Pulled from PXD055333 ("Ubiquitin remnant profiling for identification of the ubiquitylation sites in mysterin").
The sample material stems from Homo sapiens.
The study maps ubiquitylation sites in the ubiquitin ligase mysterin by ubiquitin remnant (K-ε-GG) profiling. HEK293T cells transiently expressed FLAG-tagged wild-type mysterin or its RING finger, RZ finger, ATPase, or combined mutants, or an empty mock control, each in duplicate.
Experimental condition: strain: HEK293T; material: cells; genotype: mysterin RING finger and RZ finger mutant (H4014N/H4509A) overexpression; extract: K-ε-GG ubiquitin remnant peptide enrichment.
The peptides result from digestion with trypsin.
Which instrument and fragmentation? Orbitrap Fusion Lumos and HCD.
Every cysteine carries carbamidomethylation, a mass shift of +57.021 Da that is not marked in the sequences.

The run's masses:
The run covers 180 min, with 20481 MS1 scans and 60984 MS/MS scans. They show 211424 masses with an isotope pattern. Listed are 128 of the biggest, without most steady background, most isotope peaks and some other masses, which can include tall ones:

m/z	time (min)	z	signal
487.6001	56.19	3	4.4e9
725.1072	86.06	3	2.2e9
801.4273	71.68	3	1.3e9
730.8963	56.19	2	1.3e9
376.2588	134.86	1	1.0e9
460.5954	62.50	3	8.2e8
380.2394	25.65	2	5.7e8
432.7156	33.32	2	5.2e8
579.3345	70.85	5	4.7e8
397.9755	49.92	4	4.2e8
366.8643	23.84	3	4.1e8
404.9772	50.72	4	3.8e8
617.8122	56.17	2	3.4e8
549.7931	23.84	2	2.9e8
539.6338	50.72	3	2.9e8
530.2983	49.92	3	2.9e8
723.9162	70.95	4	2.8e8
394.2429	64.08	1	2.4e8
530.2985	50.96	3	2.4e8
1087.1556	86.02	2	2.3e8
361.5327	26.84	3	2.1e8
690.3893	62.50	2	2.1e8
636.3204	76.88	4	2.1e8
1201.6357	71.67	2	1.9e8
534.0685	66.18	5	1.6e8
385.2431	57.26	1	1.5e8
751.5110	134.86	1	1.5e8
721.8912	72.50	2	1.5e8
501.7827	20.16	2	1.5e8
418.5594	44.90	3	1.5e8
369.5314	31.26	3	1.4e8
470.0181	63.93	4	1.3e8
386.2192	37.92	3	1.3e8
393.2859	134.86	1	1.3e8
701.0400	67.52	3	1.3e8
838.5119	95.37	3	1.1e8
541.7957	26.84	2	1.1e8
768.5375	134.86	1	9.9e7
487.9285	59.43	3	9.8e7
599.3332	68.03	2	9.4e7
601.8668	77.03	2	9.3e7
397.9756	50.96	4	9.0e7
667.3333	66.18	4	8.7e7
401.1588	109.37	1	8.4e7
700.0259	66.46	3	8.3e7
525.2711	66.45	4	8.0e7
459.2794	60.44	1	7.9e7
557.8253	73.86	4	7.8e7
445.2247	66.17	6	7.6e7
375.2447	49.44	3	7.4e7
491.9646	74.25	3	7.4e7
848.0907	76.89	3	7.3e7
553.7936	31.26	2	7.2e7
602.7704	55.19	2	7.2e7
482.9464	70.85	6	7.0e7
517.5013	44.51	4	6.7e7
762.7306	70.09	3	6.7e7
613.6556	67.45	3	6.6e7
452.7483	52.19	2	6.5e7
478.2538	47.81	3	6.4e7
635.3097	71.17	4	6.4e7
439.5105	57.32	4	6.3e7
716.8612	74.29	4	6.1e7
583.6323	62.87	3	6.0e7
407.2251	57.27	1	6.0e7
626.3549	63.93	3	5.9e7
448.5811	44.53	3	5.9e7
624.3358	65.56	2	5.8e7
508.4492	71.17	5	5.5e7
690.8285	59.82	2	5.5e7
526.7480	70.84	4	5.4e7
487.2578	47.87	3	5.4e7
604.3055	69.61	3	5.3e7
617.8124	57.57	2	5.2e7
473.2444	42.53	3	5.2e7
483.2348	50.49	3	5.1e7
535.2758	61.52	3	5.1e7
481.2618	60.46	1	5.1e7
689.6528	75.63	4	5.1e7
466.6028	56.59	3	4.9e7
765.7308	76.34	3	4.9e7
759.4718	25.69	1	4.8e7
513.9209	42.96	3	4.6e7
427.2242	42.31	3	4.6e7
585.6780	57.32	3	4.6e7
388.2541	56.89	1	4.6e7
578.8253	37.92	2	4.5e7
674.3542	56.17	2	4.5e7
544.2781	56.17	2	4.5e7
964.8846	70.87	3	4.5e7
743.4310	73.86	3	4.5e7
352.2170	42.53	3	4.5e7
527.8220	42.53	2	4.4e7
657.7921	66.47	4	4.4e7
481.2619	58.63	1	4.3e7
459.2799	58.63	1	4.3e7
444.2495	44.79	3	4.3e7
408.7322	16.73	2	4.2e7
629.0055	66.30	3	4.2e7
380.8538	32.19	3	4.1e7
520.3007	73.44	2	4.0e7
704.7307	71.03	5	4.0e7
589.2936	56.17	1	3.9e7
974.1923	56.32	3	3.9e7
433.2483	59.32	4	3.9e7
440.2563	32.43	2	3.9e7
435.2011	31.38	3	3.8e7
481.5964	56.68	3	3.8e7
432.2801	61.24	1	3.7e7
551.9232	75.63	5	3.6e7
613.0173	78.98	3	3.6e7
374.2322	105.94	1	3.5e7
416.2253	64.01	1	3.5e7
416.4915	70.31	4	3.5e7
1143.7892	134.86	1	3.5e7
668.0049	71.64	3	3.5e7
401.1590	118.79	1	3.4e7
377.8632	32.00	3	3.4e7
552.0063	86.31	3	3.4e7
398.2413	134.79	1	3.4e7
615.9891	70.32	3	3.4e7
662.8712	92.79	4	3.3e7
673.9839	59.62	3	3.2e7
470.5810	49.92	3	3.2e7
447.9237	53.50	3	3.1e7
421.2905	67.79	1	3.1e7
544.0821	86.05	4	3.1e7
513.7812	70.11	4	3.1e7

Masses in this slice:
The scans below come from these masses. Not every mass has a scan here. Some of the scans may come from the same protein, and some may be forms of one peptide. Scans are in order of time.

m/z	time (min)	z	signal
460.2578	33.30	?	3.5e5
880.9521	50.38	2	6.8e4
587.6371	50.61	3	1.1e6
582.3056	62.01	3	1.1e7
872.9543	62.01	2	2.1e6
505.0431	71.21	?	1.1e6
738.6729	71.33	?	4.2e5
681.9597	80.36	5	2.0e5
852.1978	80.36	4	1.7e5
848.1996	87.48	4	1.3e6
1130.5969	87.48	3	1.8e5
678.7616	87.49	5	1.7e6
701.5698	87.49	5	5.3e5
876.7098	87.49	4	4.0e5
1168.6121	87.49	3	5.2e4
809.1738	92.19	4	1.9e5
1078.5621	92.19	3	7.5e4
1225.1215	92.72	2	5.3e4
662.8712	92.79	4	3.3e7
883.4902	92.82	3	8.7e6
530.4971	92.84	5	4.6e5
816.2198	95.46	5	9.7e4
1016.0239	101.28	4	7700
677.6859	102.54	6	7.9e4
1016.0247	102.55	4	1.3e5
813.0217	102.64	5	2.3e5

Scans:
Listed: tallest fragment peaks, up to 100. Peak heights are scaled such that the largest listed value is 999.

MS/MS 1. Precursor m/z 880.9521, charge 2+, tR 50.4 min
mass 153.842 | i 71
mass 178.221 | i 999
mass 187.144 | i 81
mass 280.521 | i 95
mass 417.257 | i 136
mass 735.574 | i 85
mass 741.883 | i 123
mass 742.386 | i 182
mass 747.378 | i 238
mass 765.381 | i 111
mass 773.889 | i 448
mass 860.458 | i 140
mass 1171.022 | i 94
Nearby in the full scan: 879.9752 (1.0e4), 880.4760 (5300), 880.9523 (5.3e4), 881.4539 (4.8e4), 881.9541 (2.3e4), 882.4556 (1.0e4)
Ranked matches:
* TLPTM[Oxidation]NNLISQDK[GG]R: 90%
From: E3 ubiquitin-protein ligase RNF213 (RNF213, Q63HN8)
Assignments:
a2	187.144
y2	417.257
y12-CH4SO^2	741.883
y12-CH4SO^2 iso1	742.386
y5	747.378
y12-NH3^2	765.381
y12^2	773.889
y6	860.458

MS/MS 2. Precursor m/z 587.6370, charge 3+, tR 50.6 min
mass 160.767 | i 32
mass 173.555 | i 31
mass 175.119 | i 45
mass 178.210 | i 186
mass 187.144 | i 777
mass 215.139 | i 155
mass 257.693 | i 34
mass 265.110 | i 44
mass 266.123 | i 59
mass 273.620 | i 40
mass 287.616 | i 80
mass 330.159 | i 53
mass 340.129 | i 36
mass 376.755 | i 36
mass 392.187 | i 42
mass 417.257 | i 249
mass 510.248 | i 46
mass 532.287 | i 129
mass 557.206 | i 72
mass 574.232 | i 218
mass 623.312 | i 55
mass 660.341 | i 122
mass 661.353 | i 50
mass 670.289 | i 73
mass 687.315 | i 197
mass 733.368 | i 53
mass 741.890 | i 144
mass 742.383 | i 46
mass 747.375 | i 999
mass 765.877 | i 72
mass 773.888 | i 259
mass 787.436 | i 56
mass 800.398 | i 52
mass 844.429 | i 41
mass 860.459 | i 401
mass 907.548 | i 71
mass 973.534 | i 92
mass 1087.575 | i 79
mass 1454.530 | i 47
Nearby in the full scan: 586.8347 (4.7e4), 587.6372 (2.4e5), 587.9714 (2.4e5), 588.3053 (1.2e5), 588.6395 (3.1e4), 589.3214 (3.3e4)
Same neutral mass as scan 1, in a different charge state and at about the same time. Shared peaks include that scan's y2, y5, y6 and y12^2.
Ranked matches:
* TLPTM[Oxidation]NNLISQDK[GG]R: 99%
From: E3 ubiquitin-protein ligase RNF213 (RNF213, Q63HN8)
Assignments:
y1	175.119
a2	187.144
b2	215.139
y2	417.257
y3	532.287
PTM[Oxidation]NN internal	574.232
y4	660.341
PTM[Oxidation]NNL internal	687.315
y12-CH4SO^2	741.890
y5	747.375
y12^2	773.888
y6	860.459
y7	973.534
y8	1087.575

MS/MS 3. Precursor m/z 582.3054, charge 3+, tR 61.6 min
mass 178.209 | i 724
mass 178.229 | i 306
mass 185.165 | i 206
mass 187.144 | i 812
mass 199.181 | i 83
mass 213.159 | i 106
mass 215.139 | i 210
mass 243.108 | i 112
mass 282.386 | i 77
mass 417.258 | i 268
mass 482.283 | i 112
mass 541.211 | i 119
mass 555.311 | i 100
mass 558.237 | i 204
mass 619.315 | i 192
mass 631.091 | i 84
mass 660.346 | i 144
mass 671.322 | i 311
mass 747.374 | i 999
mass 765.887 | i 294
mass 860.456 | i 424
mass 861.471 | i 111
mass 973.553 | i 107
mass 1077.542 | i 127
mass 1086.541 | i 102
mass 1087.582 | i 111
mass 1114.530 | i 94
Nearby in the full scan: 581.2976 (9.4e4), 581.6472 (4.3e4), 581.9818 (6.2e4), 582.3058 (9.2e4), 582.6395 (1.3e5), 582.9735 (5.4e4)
Relative to scan 2, this peptide measures about 15.99 Da lighter. The peaks in common include scan 2's b2, y2, y4, y5, y6, y7 and y8. Moved by the same mass, divided by the ion's charge: that scan's y12^2 to 765.887.
Ranked matches:
* TLPTMNNLISQDK[GG]R: 99%
From: E3 ubiquitin-protein ligase RNF213 (RNF213, Q63HN8)
Assignments:
a2	187.144
b2	215.139
y2	417.258
PTMNN internal	558.237
y4	660.346
PTMNNL internal	671.322
y5	747.374
y12^2	765.887
y6	860.456
y7	973.553
y8	1087.582

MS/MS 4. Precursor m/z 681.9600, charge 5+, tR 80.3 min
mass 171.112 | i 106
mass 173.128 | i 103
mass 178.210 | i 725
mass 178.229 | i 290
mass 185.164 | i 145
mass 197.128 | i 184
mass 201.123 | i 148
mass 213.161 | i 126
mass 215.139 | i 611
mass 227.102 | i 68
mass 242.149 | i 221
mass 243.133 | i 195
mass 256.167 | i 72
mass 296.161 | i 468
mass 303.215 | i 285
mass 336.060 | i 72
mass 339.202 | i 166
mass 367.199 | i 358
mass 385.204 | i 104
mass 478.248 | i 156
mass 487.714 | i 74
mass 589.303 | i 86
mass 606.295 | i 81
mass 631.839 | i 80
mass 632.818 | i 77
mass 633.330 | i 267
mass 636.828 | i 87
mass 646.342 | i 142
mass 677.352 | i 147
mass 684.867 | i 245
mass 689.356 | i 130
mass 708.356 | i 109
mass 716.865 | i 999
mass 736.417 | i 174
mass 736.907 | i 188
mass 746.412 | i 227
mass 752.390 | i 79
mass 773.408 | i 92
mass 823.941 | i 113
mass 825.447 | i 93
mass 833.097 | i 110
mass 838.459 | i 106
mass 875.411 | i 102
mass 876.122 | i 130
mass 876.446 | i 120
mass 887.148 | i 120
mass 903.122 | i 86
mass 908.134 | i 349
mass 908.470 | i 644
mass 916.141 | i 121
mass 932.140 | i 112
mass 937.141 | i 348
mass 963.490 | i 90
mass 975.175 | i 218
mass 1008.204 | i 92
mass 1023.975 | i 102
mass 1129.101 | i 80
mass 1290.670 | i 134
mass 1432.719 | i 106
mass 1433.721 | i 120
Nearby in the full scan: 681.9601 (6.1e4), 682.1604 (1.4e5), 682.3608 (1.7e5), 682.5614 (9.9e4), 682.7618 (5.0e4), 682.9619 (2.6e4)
Ranked matches:
* EIAAVISPELEHLDK[GG]TLPTM[Oxidation]NNLISQDKR: 90%
From: E3 ubiquitin-protein ligase RNF213 (RNF213, Q63HN8)
Assignments:
AV internal	171.112
IS-CO internal	173.128
VI-CO internal	185.164
IS internal	201.123
VI internal	213.161
a2	215.139
PE internal	227.102
AAV internal	242.149
b2	243.133
IAA internal	256.167
b3-H2O	296.161
y2	303.215
b4-H2O	367.199
b4	385.204
y12^3	478.248
y5	633.330
y12-CH4SO^2	684.867
y12-NH3^2	708.356
y12^2	716.865
y6	746.412
y13^2	773.408
y14^2	823.941
y22^3	908.134
y22^3 iso1	908.470
y23^3	937.141
y12	1432.719
y12 iso1	1433.721

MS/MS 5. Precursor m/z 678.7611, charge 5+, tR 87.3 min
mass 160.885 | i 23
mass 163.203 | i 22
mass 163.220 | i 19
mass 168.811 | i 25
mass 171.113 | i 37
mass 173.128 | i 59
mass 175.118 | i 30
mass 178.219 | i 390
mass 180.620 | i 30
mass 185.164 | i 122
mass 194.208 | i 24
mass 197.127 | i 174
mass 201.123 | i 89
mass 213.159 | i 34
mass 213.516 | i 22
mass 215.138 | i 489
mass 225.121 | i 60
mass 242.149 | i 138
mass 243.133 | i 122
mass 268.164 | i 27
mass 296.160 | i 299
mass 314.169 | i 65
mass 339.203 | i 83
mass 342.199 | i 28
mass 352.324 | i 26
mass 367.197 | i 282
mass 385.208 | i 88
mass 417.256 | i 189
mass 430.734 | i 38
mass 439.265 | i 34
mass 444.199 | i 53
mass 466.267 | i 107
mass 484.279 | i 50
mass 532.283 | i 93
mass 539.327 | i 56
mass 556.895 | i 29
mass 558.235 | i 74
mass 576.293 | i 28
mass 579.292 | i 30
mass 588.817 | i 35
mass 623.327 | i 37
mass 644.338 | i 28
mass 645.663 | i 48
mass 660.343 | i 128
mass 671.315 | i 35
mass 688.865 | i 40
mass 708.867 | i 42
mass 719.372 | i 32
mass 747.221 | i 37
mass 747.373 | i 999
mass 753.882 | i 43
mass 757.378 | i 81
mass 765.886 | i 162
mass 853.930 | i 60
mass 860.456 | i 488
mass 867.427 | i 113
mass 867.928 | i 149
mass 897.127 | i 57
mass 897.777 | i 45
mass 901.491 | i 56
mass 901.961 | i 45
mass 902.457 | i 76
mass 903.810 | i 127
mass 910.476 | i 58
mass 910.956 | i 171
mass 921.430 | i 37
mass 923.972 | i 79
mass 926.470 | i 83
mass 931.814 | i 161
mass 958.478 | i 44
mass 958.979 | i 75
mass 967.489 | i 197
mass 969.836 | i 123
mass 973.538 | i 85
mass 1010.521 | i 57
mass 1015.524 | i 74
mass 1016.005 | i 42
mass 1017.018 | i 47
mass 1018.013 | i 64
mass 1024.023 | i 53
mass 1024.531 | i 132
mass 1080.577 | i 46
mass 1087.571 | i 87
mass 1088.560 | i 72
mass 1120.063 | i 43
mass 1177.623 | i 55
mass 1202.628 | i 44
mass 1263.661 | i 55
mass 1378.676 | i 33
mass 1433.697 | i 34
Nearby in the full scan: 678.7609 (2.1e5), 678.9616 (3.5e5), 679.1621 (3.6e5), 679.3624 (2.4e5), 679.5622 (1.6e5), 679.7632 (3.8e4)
Relative to scan 4, this peptide measures about 15.99 Da lighter. The peaks in common include scan 4's b2 and b4. Moved by the same mass, divided by the ion's charge: scan 4's y23^3 to 931.814.
Ranked matches:
* EIAAVISPELEHLDKTLPTMNNLISQDK[GG]R: 99%
From: E3 ubiquitin-protein ligase RNF213 (RNF213, Q63HN8)
Assignments:
AV internal	171.113
IS-CO internal	173.128
y1	175.118
VI-CO internal	185.164
IS internal	201.123
VI internal	213.159
a2	215.138
b2-H2O	225.121
AAV internal	242.149
b2	243.133
b3-H2O	296.160
b3	314.169
b4-H2O	367.197
b4	385.208
y2	417.256
y6^2	430.734
b5-H2O	466.267
b5	484.279
y3	532.283
PTMNN internal	558.235
y4	660.343
PTMNNL internal	671.315
PELEHL internal	719.372
y5	747.373
y12-NH3^2	757.378
y12^2	765.886
y6	860.456
b9	910.476
y23^3	931.814
y7	973.538
y8	1087.571
y11	1433.697

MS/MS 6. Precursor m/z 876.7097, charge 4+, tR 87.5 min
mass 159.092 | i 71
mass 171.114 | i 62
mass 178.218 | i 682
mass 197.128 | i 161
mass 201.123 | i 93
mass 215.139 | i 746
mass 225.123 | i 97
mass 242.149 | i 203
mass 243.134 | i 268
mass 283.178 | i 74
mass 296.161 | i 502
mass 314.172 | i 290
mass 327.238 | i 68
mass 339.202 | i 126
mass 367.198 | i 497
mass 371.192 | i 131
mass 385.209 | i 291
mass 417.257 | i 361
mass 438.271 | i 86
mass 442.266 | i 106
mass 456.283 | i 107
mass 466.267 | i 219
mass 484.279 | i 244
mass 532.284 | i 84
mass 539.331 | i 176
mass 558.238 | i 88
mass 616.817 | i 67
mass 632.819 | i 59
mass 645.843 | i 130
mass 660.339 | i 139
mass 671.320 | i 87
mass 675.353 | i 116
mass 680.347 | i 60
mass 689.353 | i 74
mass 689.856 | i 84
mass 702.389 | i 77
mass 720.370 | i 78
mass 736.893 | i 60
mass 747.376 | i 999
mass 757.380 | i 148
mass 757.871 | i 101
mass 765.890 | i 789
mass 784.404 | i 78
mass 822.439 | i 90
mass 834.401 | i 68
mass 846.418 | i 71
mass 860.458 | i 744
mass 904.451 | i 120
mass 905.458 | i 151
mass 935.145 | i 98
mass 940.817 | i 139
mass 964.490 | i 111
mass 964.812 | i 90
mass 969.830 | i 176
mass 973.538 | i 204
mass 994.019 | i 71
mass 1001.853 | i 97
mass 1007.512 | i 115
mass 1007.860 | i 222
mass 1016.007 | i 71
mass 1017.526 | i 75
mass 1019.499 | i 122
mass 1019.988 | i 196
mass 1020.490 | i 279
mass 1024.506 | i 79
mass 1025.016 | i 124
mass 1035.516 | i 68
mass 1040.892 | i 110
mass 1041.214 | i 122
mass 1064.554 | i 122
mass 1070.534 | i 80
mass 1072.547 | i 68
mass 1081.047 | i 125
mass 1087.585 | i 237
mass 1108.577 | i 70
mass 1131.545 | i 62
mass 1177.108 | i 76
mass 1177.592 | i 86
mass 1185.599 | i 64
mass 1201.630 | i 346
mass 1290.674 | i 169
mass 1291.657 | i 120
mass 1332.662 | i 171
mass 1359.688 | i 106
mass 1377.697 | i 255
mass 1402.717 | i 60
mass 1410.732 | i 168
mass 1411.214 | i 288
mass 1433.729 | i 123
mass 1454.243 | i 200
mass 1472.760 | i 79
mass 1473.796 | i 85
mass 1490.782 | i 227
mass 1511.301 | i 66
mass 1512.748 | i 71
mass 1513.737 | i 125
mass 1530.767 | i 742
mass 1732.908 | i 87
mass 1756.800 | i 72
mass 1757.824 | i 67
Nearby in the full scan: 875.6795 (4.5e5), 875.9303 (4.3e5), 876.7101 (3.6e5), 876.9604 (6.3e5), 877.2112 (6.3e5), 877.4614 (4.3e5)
Against scan 5, this peptide measures about 114.04 Da heavier. Shared peaks include that scan's y2, y3, y4, y5, y6, y7, y8 and y12^2. Moved by the same mass, divided by the ion's charge: that scan's y23^3 to 969.830.
Ranked matches:
* EIAAVISPELEHLDK[GG]TLPTMNNLISQDK[GG]R: 85%
From: E3 ubiquitin-protein ligase RNF213 (RNF213, Q63HN8)
Assignments:
AV internal	171.114
IS internal	201.123
a2	215.139
b2-H2O	225.123
AAV internal	242.149
b2	243.134
b3-H2O	296.161
b3	314.172
b4-H2O	367.198
b4	385.209
y2	417.257
LISQ internal	442.266
a5	456.283
b5-H2O	466.267
b5	484.279
y3	532.284
PTMNN internal	558.238
y4	660.339
PTMNNL internal	671.320
y5	747.376
y12-NH3^2	757.380
y12^2	765.890
y13^2	822.439
y6	860.458
y22^3	940.817
y23^3	969.830
y7	973.538
y15^2	994.019
y24^3	1007.512
y8	1087.585
y9	1201.630
y10	1332.662
y22^2	1410.732
y11	1433.729
y23^2	1454.243
y12-H2O	1512.748
y12-NH3	1513.737
y12	1530.767

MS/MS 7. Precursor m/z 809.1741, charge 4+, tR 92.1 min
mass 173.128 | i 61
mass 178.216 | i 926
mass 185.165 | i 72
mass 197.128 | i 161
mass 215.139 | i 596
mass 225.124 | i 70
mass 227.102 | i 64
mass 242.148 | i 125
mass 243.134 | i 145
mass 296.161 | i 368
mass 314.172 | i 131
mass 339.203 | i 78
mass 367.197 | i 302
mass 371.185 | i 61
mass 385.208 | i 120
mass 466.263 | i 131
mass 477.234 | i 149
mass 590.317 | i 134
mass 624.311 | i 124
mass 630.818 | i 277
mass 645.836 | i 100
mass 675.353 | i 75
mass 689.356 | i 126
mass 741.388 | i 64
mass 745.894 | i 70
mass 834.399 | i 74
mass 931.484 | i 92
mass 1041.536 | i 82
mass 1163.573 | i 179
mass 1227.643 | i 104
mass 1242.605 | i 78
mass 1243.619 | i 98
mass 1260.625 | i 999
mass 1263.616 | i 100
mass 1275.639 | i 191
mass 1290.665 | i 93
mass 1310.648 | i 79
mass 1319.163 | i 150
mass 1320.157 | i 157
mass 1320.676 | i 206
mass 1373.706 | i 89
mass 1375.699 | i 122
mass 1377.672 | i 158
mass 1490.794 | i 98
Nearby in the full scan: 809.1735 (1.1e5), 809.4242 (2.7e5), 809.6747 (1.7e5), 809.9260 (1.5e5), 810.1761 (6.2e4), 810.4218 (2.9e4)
Compared with scan 5, this peptide measures about 156.10 Da lighter. Recurring here: that scan's b2, b3 and b4. Shifted by that mass: that scan's y8 to 931.484.
Ranked matches:
* EIAAVISPELEHLDK[GG]TLPTMNNLISQDK: 90%
From: E3 ubiquitin-protein ligase RNF213 (RNF213, Q63HN8)
Assignments:
a2	215.139
b2-H2O	225.124
PE internal	227.102
AAV internal	242.148
b2	243.134
b3-H2O	296.161
b3	314.172
b4-H2O	367.197
b4	385.208
b5-H2O	466.263
y4	477.234
y5	590.317
y11^2	630.818
y8	931.484
y17^2	1041.536
y10	1163.573
y11-H2O	1242.605
y11-H2O iso1	1243.619
y11	1260.625
y21^2	1275.639
y22-NH3^2	1310.648
y22^2	1319.163
y12	1373.706
y23^2	1375.699

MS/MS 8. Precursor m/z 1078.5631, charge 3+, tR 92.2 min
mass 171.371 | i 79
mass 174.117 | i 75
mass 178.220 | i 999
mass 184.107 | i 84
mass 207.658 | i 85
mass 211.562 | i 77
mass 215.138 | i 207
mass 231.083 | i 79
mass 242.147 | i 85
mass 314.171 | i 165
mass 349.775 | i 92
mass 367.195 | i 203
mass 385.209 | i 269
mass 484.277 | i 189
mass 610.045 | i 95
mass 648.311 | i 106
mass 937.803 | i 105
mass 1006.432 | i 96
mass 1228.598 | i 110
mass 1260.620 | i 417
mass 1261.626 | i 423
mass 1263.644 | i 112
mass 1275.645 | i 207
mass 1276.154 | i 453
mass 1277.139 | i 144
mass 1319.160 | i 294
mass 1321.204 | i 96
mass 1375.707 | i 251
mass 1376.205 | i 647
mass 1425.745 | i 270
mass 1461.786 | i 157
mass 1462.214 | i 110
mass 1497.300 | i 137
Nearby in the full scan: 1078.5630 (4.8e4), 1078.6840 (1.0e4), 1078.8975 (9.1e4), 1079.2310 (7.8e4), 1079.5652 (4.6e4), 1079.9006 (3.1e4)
The same neutral mass as scan 7, in a different charge state and at about the same time. The peaks in common include scan 7's b3, b4, y11, y21^2, y22^2 and y23^2.
Ranked matches:
* EIAAVISPELEHLDK[GG]TLPTMNNLISQDK: 60%
From: E3 ubiquitin-protein ligase RNF213 (RNF213, Q63HN8), if the peptide is right
Assignments:
a2	215.138
b3	314.171
b4-H2O	367.195
b4	385.209
b5	484.277
y11	1260.620
y11 iso1	1261.626
y21^2	1275.645
y21^2 iso1	1276.154
y22^2	1319.160
y23^2	1375.707
y23^2 iso1	1376.205

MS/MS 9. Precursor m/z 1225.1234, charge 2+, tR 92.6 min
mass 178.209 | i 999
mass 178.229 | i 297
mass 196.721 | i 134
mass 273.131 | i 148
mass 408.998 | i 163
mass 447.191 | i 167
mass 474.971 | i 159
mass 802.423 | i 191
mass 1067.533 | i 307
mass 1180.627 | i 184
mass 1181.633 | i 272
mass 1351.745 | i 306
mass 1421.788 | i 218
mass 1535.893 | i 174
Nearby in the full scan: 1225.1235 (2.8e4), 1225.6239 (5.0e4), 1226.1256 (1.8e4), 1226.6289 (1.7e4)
Ranked matches:
* NNWEK[GG]EIAAVISPELEHLDK: 60%
From: E3 ubiquitin-protein ligase RNF213 (RNF213, Q63HN8), if the peptide is right
Assignments:
y9	1067.533
y10	1180.627
y13	1421.788

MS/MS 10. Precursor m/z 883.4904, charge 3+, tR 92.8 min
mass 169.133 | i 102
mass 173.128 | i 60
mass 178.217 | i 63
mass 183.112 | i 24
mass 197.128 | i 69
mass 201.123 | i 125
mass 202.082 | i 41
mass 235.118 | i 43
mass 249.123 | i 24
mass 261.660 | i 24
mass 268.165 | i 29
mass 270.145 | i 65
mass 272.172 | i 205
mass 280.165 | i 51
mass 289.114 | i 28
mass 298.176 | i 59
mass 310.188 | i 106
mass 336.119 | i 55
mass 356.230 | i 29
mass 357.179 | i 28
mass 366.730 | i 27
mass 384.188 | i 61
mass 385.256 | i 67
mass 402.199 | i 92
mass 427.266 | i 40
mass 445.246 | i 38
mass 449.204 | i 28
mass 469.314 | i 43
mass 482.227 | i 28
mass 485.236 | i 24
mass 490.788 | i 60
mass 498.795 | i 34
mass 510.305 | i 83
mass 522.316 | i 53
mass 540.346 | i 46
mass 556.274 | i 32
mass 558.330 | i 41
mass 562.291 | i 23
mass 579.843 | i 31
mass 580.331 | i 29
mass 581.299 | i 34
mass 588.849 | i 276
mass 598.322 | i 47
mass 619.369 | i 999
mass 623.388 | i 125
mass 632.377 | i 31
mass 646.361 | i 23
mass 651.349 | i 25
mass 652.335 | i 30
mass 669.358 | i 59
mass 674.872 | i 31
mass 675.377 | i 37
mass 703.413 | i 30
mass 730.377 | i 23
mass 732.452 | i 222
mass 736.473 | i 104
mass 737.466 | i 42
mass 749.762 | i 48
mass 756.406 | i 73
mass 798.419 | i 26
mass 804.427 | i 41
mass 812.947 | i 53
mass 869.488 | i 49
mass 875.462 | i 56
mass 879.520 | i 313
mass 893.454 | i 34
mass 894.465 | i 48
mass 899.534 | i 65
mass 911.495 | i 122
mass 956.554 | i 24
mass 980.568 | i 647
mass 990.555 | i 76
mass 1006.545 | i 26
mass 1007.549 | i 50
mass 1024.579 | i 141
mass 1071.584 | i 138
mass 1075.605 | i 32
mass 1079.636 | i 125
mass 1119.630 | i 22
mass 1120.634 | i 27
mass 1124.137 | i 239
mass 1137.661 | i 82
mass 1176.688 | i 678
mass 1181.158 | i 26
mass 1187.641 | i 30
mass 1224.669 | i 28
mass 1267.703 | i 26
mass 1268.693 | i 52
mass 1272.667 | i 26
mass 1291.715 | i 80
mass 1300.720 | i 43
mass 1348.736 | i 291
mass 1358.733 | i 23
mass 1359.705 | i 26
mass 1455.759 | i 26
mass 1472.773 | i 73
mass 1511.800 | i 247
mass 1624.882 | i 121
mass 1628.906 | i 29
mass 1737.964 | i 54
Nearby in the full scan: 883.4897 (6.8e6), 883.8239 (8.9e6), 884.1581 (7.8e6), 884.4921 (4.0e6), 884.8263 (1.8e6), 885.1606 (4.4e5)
Ranked matches:
* ISSNPVAK[GG]IIYGDPVTFLPHLPR: 99%
From: E3 ubiquitin-protein ligase RNF213 (RNF213, Q63HN8)
Assignments:
PV-CO internal	169.133
a2	173.128
b2-H2O	183.112
PV internal	197.128
b2	201.123
SN internal	202.082
PH internal	235.118
TF internal	249.123
y4^2	261.660
PVA internal	268.165
b3-H2O	270.145
y2	272.172
PVT-H2O internal	280.165
SSN internal	289.114
PVT internal	298.176
y5^2	310.188
YGD internal	336.119
K[GG]I internal	356.230
y6^2	366.730
b4-H2O	384.188
y3	385.256
b4	402.199
AK[GG]I internal	427.266
PVTF internal	445.246
IYGD internal	449.204
K[GG]II internal	469.314
b5-NH3	482.227
y8^2	490.788
PVAK[GG] internal	510.305
y4	522.316
PVTFL internal	558.330
y10-H2O^2	579.843
y10-NH3^2	580.331
b6-NH3	581.299
y10^2	588.849
b6	598.322
y5	619.369
PVAK[GG]I internal	623.388
K[GG]IIY internal	632.377
y11^2	646.361
b7-H2O	651.349
b7-NH3	652.335
b7	669.358
y12^2	674.872
y12^2 iso1	675.377
y6	732.452
PVAK[GG]II internal	736.473
y13^2	756.406
y14-NH3^2	804.427
y14^2	812.947
y15^2	869.488
y7	879.520
b8-NH3	894.465
b8	911.495
y8	980.568
y16^2	990.555
b18-H2O^2	1006.545
b9-NH3	1007.549
b9	1024.579
y18^2	1075.605
y9	1079.636
b10-NH3	1120.634
y19^2	1124.137
b10	1137.661
y10	1176.688
y20^2	1181.158
y21^2	1224.669
y11	1291.715
b11	1300.720
y12	1348.736
b13-NH3	1455.759
b13	1472.773
y13	1511.800
y14	1624.882
y15	1737.964

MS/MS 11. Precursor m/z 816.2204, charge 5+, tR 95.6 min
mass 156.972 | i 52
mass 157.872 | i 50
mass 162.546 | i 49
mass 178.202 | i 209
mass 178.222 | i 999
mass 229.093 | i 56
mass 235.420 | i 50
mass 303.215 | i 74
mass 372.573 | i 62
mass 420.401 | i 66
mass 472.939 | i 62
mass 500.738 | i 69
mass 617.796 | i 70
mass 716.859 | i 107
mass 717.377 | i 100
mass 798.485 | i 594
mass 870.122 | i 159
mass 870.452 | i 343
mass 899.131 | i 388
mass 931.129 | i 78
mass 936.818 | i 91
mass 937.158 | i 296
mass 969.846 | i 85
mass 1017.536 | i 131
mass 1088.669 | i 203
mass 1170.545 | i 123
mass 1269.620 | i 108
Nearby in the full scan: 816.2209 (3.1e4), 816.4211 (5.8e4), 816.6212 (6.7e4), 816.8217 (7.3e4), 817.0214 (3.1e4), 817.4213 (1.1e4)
Ranked matches:
* NNWEK[GG]EIAAVISPELEHLDKTLPTM[Oxidation]NNLISQDKR: 60%
From: E3 ubiquitin-protein ligase RNF213 (RNF213, Q63HN8), if the peptide is right
Assignments:
b2	229.093
y2	303.215
y12^2	716.859
y22^3	870.122
y22^3 iso1	870.452
y23^3	899.131
y24^3	936.818
y24^3 iso1	937.158
y25^3	969.846
b9	1170.545
b10	1269.620

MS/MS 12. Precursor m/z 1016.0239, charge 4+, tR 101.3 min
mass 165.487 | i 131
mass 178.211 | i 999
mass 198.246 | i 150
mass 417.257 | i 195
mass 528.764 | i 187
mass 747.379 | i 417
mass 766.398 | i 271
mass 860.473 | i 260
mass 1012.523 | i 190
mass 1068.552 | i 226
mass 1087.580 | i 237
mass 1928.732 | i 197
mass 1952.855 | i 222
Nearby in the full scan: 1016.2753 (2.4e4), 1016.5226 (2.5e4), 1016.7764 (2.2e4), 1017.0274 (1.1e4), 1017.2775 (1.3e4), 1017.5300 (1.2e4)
Against scan 6, this peptide measures about 557.26 Da heavier. Recurring here: scan 6's y2, y5, y6 and y8.
Ranked matches:
* NNWEKEIAAVISPELEHLDKTLPTMNNLISQDK[GG]R: 60%
From: E3 ubiquitin-protein ligase RNF213 (RNF213, Q63HN8), if the peptide is right
Assignments:
y2	417.257
b9^2	528.764
y5	747.379
y6	860.473
y8	1087.580

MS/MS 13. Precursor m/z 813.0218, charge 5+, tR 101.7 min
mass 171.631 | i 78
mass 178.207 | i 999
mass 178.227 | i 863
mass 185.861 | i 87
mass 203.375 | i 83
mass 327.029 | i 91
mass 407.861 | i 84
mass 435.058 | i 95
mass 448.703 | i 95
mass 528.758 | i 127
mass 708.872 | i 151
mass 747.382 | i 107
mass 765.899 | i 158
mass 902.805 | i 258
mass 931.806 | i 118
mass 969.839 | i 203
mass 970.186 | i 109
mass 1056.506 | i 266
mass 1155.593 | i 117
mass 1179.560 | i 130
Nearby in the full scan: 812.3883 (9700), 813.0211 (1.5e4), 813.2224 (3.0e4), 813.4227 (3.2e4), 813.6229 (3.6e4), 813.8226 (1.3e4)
Ranked matches:
* NNWEKEIAAVISPELEHLDKTLPTMNNLISQDK[GG]R: 40%
* NNWEKEIAAVISPELEHLDK[GG]TLPTMNNLISQDKR: 20%
Positional isomers that this scan does not fully resolve.
From: E3 ubiquitin-protein ligase RNF213 (RNF213, Q63HN8), if the peptide is right
Assignments for the first candidate:
b9^2	528.758
y5	747.382
y12^2	765.899
y22^3	902.805
y23^3	931.806
b9	1056.506
b10	1155.593

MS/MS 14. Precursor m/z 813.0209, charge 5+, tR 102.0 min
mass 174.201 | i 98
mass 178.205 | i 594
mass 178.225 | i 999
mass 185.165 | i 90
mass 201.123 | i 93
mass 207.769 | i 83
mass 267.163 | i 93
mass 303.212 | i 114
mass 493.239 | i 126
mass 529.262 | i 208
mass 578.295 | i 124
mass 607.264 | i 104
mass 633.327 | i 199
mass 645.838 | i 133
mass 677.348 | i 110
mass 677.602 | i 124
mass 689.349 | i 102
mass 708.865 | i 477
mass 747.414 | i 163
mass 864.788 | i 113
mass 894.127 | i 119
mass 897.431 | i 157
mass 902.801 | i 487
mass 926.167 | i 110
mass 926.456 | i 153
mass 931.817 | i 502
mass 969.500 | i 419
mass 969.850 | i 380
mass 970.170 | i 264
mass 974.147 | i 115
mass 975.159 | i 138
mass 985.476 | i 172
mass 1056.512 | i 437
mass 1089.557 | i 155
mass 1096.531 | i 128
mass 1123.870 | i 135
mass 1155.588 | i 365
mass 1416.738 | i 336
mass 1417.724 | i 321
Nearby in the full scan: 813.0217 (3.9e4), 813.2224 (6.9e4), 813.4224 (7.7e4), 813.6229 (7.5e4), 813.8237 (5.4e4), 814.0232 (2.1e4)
Compared with scan 5, this peptide measures about 671.30 Da heavier. The peaks in common include scan 5's y23^3. Shifted by that mass: scan 5's b3 to 985.476 (b8 here), b4 to 1056.512 (b9 here), b5 to 1155.588 (b10 here).
Ranked matches:
* NNWEKEIAAVISPELEHLDK[GG]TLPTMNNLISQDKR: 60%
From: E3 ubiquitin-protein ligase RNF213 (RNF213, Q63HN8), if the peptide is right
Assignments:
IS internal	201.123
y2	303.212
b8^2	493.239
y4-NH3	529.262
b10^2	578.295
y5	633.327
y12^2	708.865
y22^3	902.801
y23^3	931.817
y24^3	969.500
b8	985.476
b9	1056.512
b10	1155.588
y12	1416.738

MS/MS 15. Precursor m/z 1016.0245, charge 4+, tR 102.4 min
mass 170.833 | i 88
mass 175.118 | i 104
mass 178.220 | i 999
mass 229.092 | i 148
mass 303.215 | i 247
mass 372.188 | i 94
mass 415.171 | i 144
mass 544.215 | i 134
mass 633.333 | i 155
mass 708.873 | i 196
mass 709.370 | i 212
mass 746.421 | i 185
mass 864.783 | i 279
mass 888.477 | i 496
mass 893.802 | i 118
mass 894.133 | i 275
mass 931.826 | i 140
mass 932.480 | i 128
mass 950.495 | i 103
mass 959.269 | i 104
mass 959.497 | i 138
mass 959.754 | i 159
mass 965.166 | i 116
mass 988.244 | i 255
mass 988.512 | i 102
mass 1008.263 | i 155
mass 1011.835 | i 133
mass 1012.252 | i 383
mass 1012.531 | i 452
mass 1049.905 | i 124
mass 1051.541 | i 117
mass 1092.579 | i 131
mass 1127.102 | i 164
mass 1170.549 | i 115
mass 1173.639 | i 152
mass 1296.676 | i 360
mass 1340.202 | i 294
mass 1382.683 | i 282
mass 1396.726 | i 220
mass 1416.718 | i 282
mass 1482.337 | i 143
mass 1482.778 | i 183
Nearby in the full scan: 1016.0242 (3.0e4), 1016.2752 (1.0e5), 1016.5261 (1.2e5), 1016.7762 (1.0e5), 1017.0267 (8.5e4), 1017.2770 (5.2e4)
Against scan 4, the neutral mass is about 655.31 Da heavier. Shared peaks include that scan's y2, y5 and y6.
Ranked matches:
* NNWEK[GG]EIAAVISPELEHLDKTLPTMNNLISQDKR: 90%
From: E3 ubiquitin-protein ligase RNF213 (RNF213, Q63HN8)
Assignments:
y1	175.118
b2	229.092
y2	303.215
EK[GG] internal	372.188
b3	415.171
b4	544.215
y5	633.333
y12^2	708.873
y12^2 iso1	709.370
y6	746.421
y22^3	864.783
y23^3	893.802
y23^3 iso1	894.133
y29^3	1092.579
y19^2	1127.102
b9	1170.549
y22^2	1296.676
y23^2	1340.202
b11	1382.683
y24^2	1396.726
y12	1416.718

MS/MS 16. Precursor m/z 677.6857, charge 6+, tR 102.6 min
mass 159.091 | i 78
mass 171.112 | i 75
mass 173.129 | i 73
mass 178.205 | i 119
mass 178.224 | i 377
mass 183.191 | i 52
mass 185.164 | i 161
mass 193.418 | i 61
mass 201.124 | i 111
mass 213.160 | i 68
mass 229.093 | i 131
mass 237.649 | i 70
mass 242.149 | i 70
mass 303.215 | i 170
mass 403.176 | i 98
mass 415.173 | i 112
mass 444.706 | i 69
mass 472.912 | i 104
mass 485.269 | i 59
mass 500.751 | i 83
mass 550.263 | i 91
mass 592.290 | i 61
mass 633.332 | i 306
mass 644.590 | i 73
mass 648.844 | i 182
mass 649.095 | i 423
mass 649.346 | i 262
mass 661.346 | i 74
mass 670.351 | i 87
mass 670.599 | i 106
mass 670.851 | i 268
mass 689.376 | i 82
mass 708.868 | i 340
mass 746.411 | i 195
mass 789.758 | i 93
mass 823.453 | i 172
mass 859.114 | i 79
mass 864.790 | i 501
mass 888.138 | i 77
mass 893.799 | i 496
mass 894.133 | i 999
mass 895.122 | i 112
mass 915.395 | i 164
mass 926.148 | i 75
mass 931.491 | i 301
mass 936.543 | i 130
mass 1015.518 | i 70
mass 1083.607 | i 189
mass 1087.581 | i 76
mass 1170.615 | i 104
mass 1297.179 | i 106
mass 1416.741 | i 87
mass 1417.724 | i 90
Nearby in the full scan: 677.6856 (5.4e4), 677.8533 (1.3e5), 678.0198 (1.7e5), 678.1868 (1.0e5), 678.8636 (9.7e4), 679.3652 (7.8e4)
The same neutral mass as scan 15, in a different charge state and at about the same time. Shared peaks include scan 15's b3, y2, y5, y6, y12, y12^2, y22^3 and y23^3.
Ranked matches:
* NNWEK[GG]EIAAVISPELEHLDKTLPTMNNLISQDKR: 90%
From: E3 ubiquitin-protein ligase RNF213 (RNF213, Q63HN8)
Assignments:
imm W	159.091
b2	229.093
AAV internal	242.149
y2	303.215
b3	415.173
y12^3	472.912
K[GG]EI internal	485.269
b8^2	550.263
y5	633.332
y12^2	708.868
y6	746.411
y22^3	864.790
y23^3	893.799
y23^3 iso1	894.133
b6	915.395
y24^3	931.491
y9	1087.581
y12	1416.741

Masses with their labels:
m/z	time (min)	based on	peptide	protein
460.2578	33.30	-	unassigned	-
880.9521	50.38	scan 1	TLPTM[Oxidation]NNLISQDK[GG]R	RNF213
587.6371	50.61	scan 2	TLPTM[Oxidation]NNLISQDK[GG]R	RNF213
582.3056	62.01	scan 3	TLPTMNNLISQDK[GG]R	RNF213
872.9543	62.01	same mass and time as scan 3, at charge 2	TLPTMNNLISQDK[GG]R	RNF213
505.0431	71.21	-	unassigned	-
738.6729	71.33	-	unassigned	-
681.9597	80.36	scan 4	EIAAVISPELEHLDK[GG]TLPTM[Oxidation]NNLISQDKR	RNF213
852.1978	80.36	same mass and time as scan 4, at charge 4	EIAAVISPELEHLDK[GG]TLPTM[Oxidation]NNLISQDKR	RNF213
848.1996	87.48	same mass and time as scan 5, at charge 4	EIAAVISPELEHLDKTLPTMNNLISQDK[GG]R	RNF213
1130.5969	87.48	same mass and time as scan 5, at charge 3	EIAAVISPELEHLDKTLPTMNNLISQDK[GG]R	RNF213
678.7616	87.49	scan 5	EIAAVISPELEHLDKTLPTMNNLISQDK[GG]R	RNF213
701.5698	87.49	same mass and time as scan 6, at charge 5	EIAAVISPELEHLDK[GG]TLPTMNNLISQDK[GG]R	RNF213
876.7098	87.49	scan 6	EIAAVISPELEHLDK[GG]TLPTMNNLISQDK[GG]R	RNF213
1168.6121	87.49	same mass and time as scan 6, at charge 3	EIAAVISPELEHLDK[GG]TLPTMNNLISQDK[GG]R	RNF213
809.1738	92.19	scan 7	EIAAVISPELEHLDK[GG]TLPTMNNLISQDK	RNF213
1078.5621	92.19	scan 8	EIAAVISPELEHLDK[GG]TLPTMNNLISQDK (uncertain)	RNF213, if the peptide is right
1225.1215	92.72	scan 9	NNWEK[GG]EIAAVISPELEHLDK (uncertain)	RNF213, if the peptide is right
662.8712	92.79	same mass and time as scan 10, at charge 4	ISSNPVAK[GG]IIYGDPVTFLPHLPR	RNF213
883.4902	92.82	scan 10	ISSNPVAK[GG]IIYGDPVTFLPHLPR	RNF213
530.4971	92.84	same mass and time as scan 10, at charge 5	ISSNPVAK[GG]IIYGDPVTFLPHLPR	RNF213
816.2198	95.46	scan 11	NNWEK[GG]EIAAVISPELEHLDKTLPTM[Oxidation]NNLISQDKR (uncertain)	RNF213, if the peptide is right
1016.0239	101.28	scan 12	NNWEKEIAAVISPELEHLDKTLPTMNNLISQDK[GG]R (uncertain)	RNF213, if the peptide is right
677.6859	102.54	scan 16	NNWEK[GG]EIAAVISPELEHLDKTLPTMNNLISQDKR	RNF213
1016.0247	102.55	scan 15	NNWEK[GG]EIAAVISPELEHLDKTLPTMNNLISQDKR	RNF213
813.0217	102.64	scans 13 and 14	NNWEKEIAAVISPELEHLDK[GG]TLPTMNNLISQDKR (uncertain)	RNF213, if the peptide is right

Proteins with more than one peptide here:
- Scans 1, 2, 3, 4, 5, 6, 7, 10, 15 and 16: 5 peptides of E3 ubiquitin-protein ligase RNF213 (RNF213, Q63HN8). These scans cover residues 4675-4731 of its 5207 residues. Scans 8, 9, 11, 12, 13 and 14 may belong here too.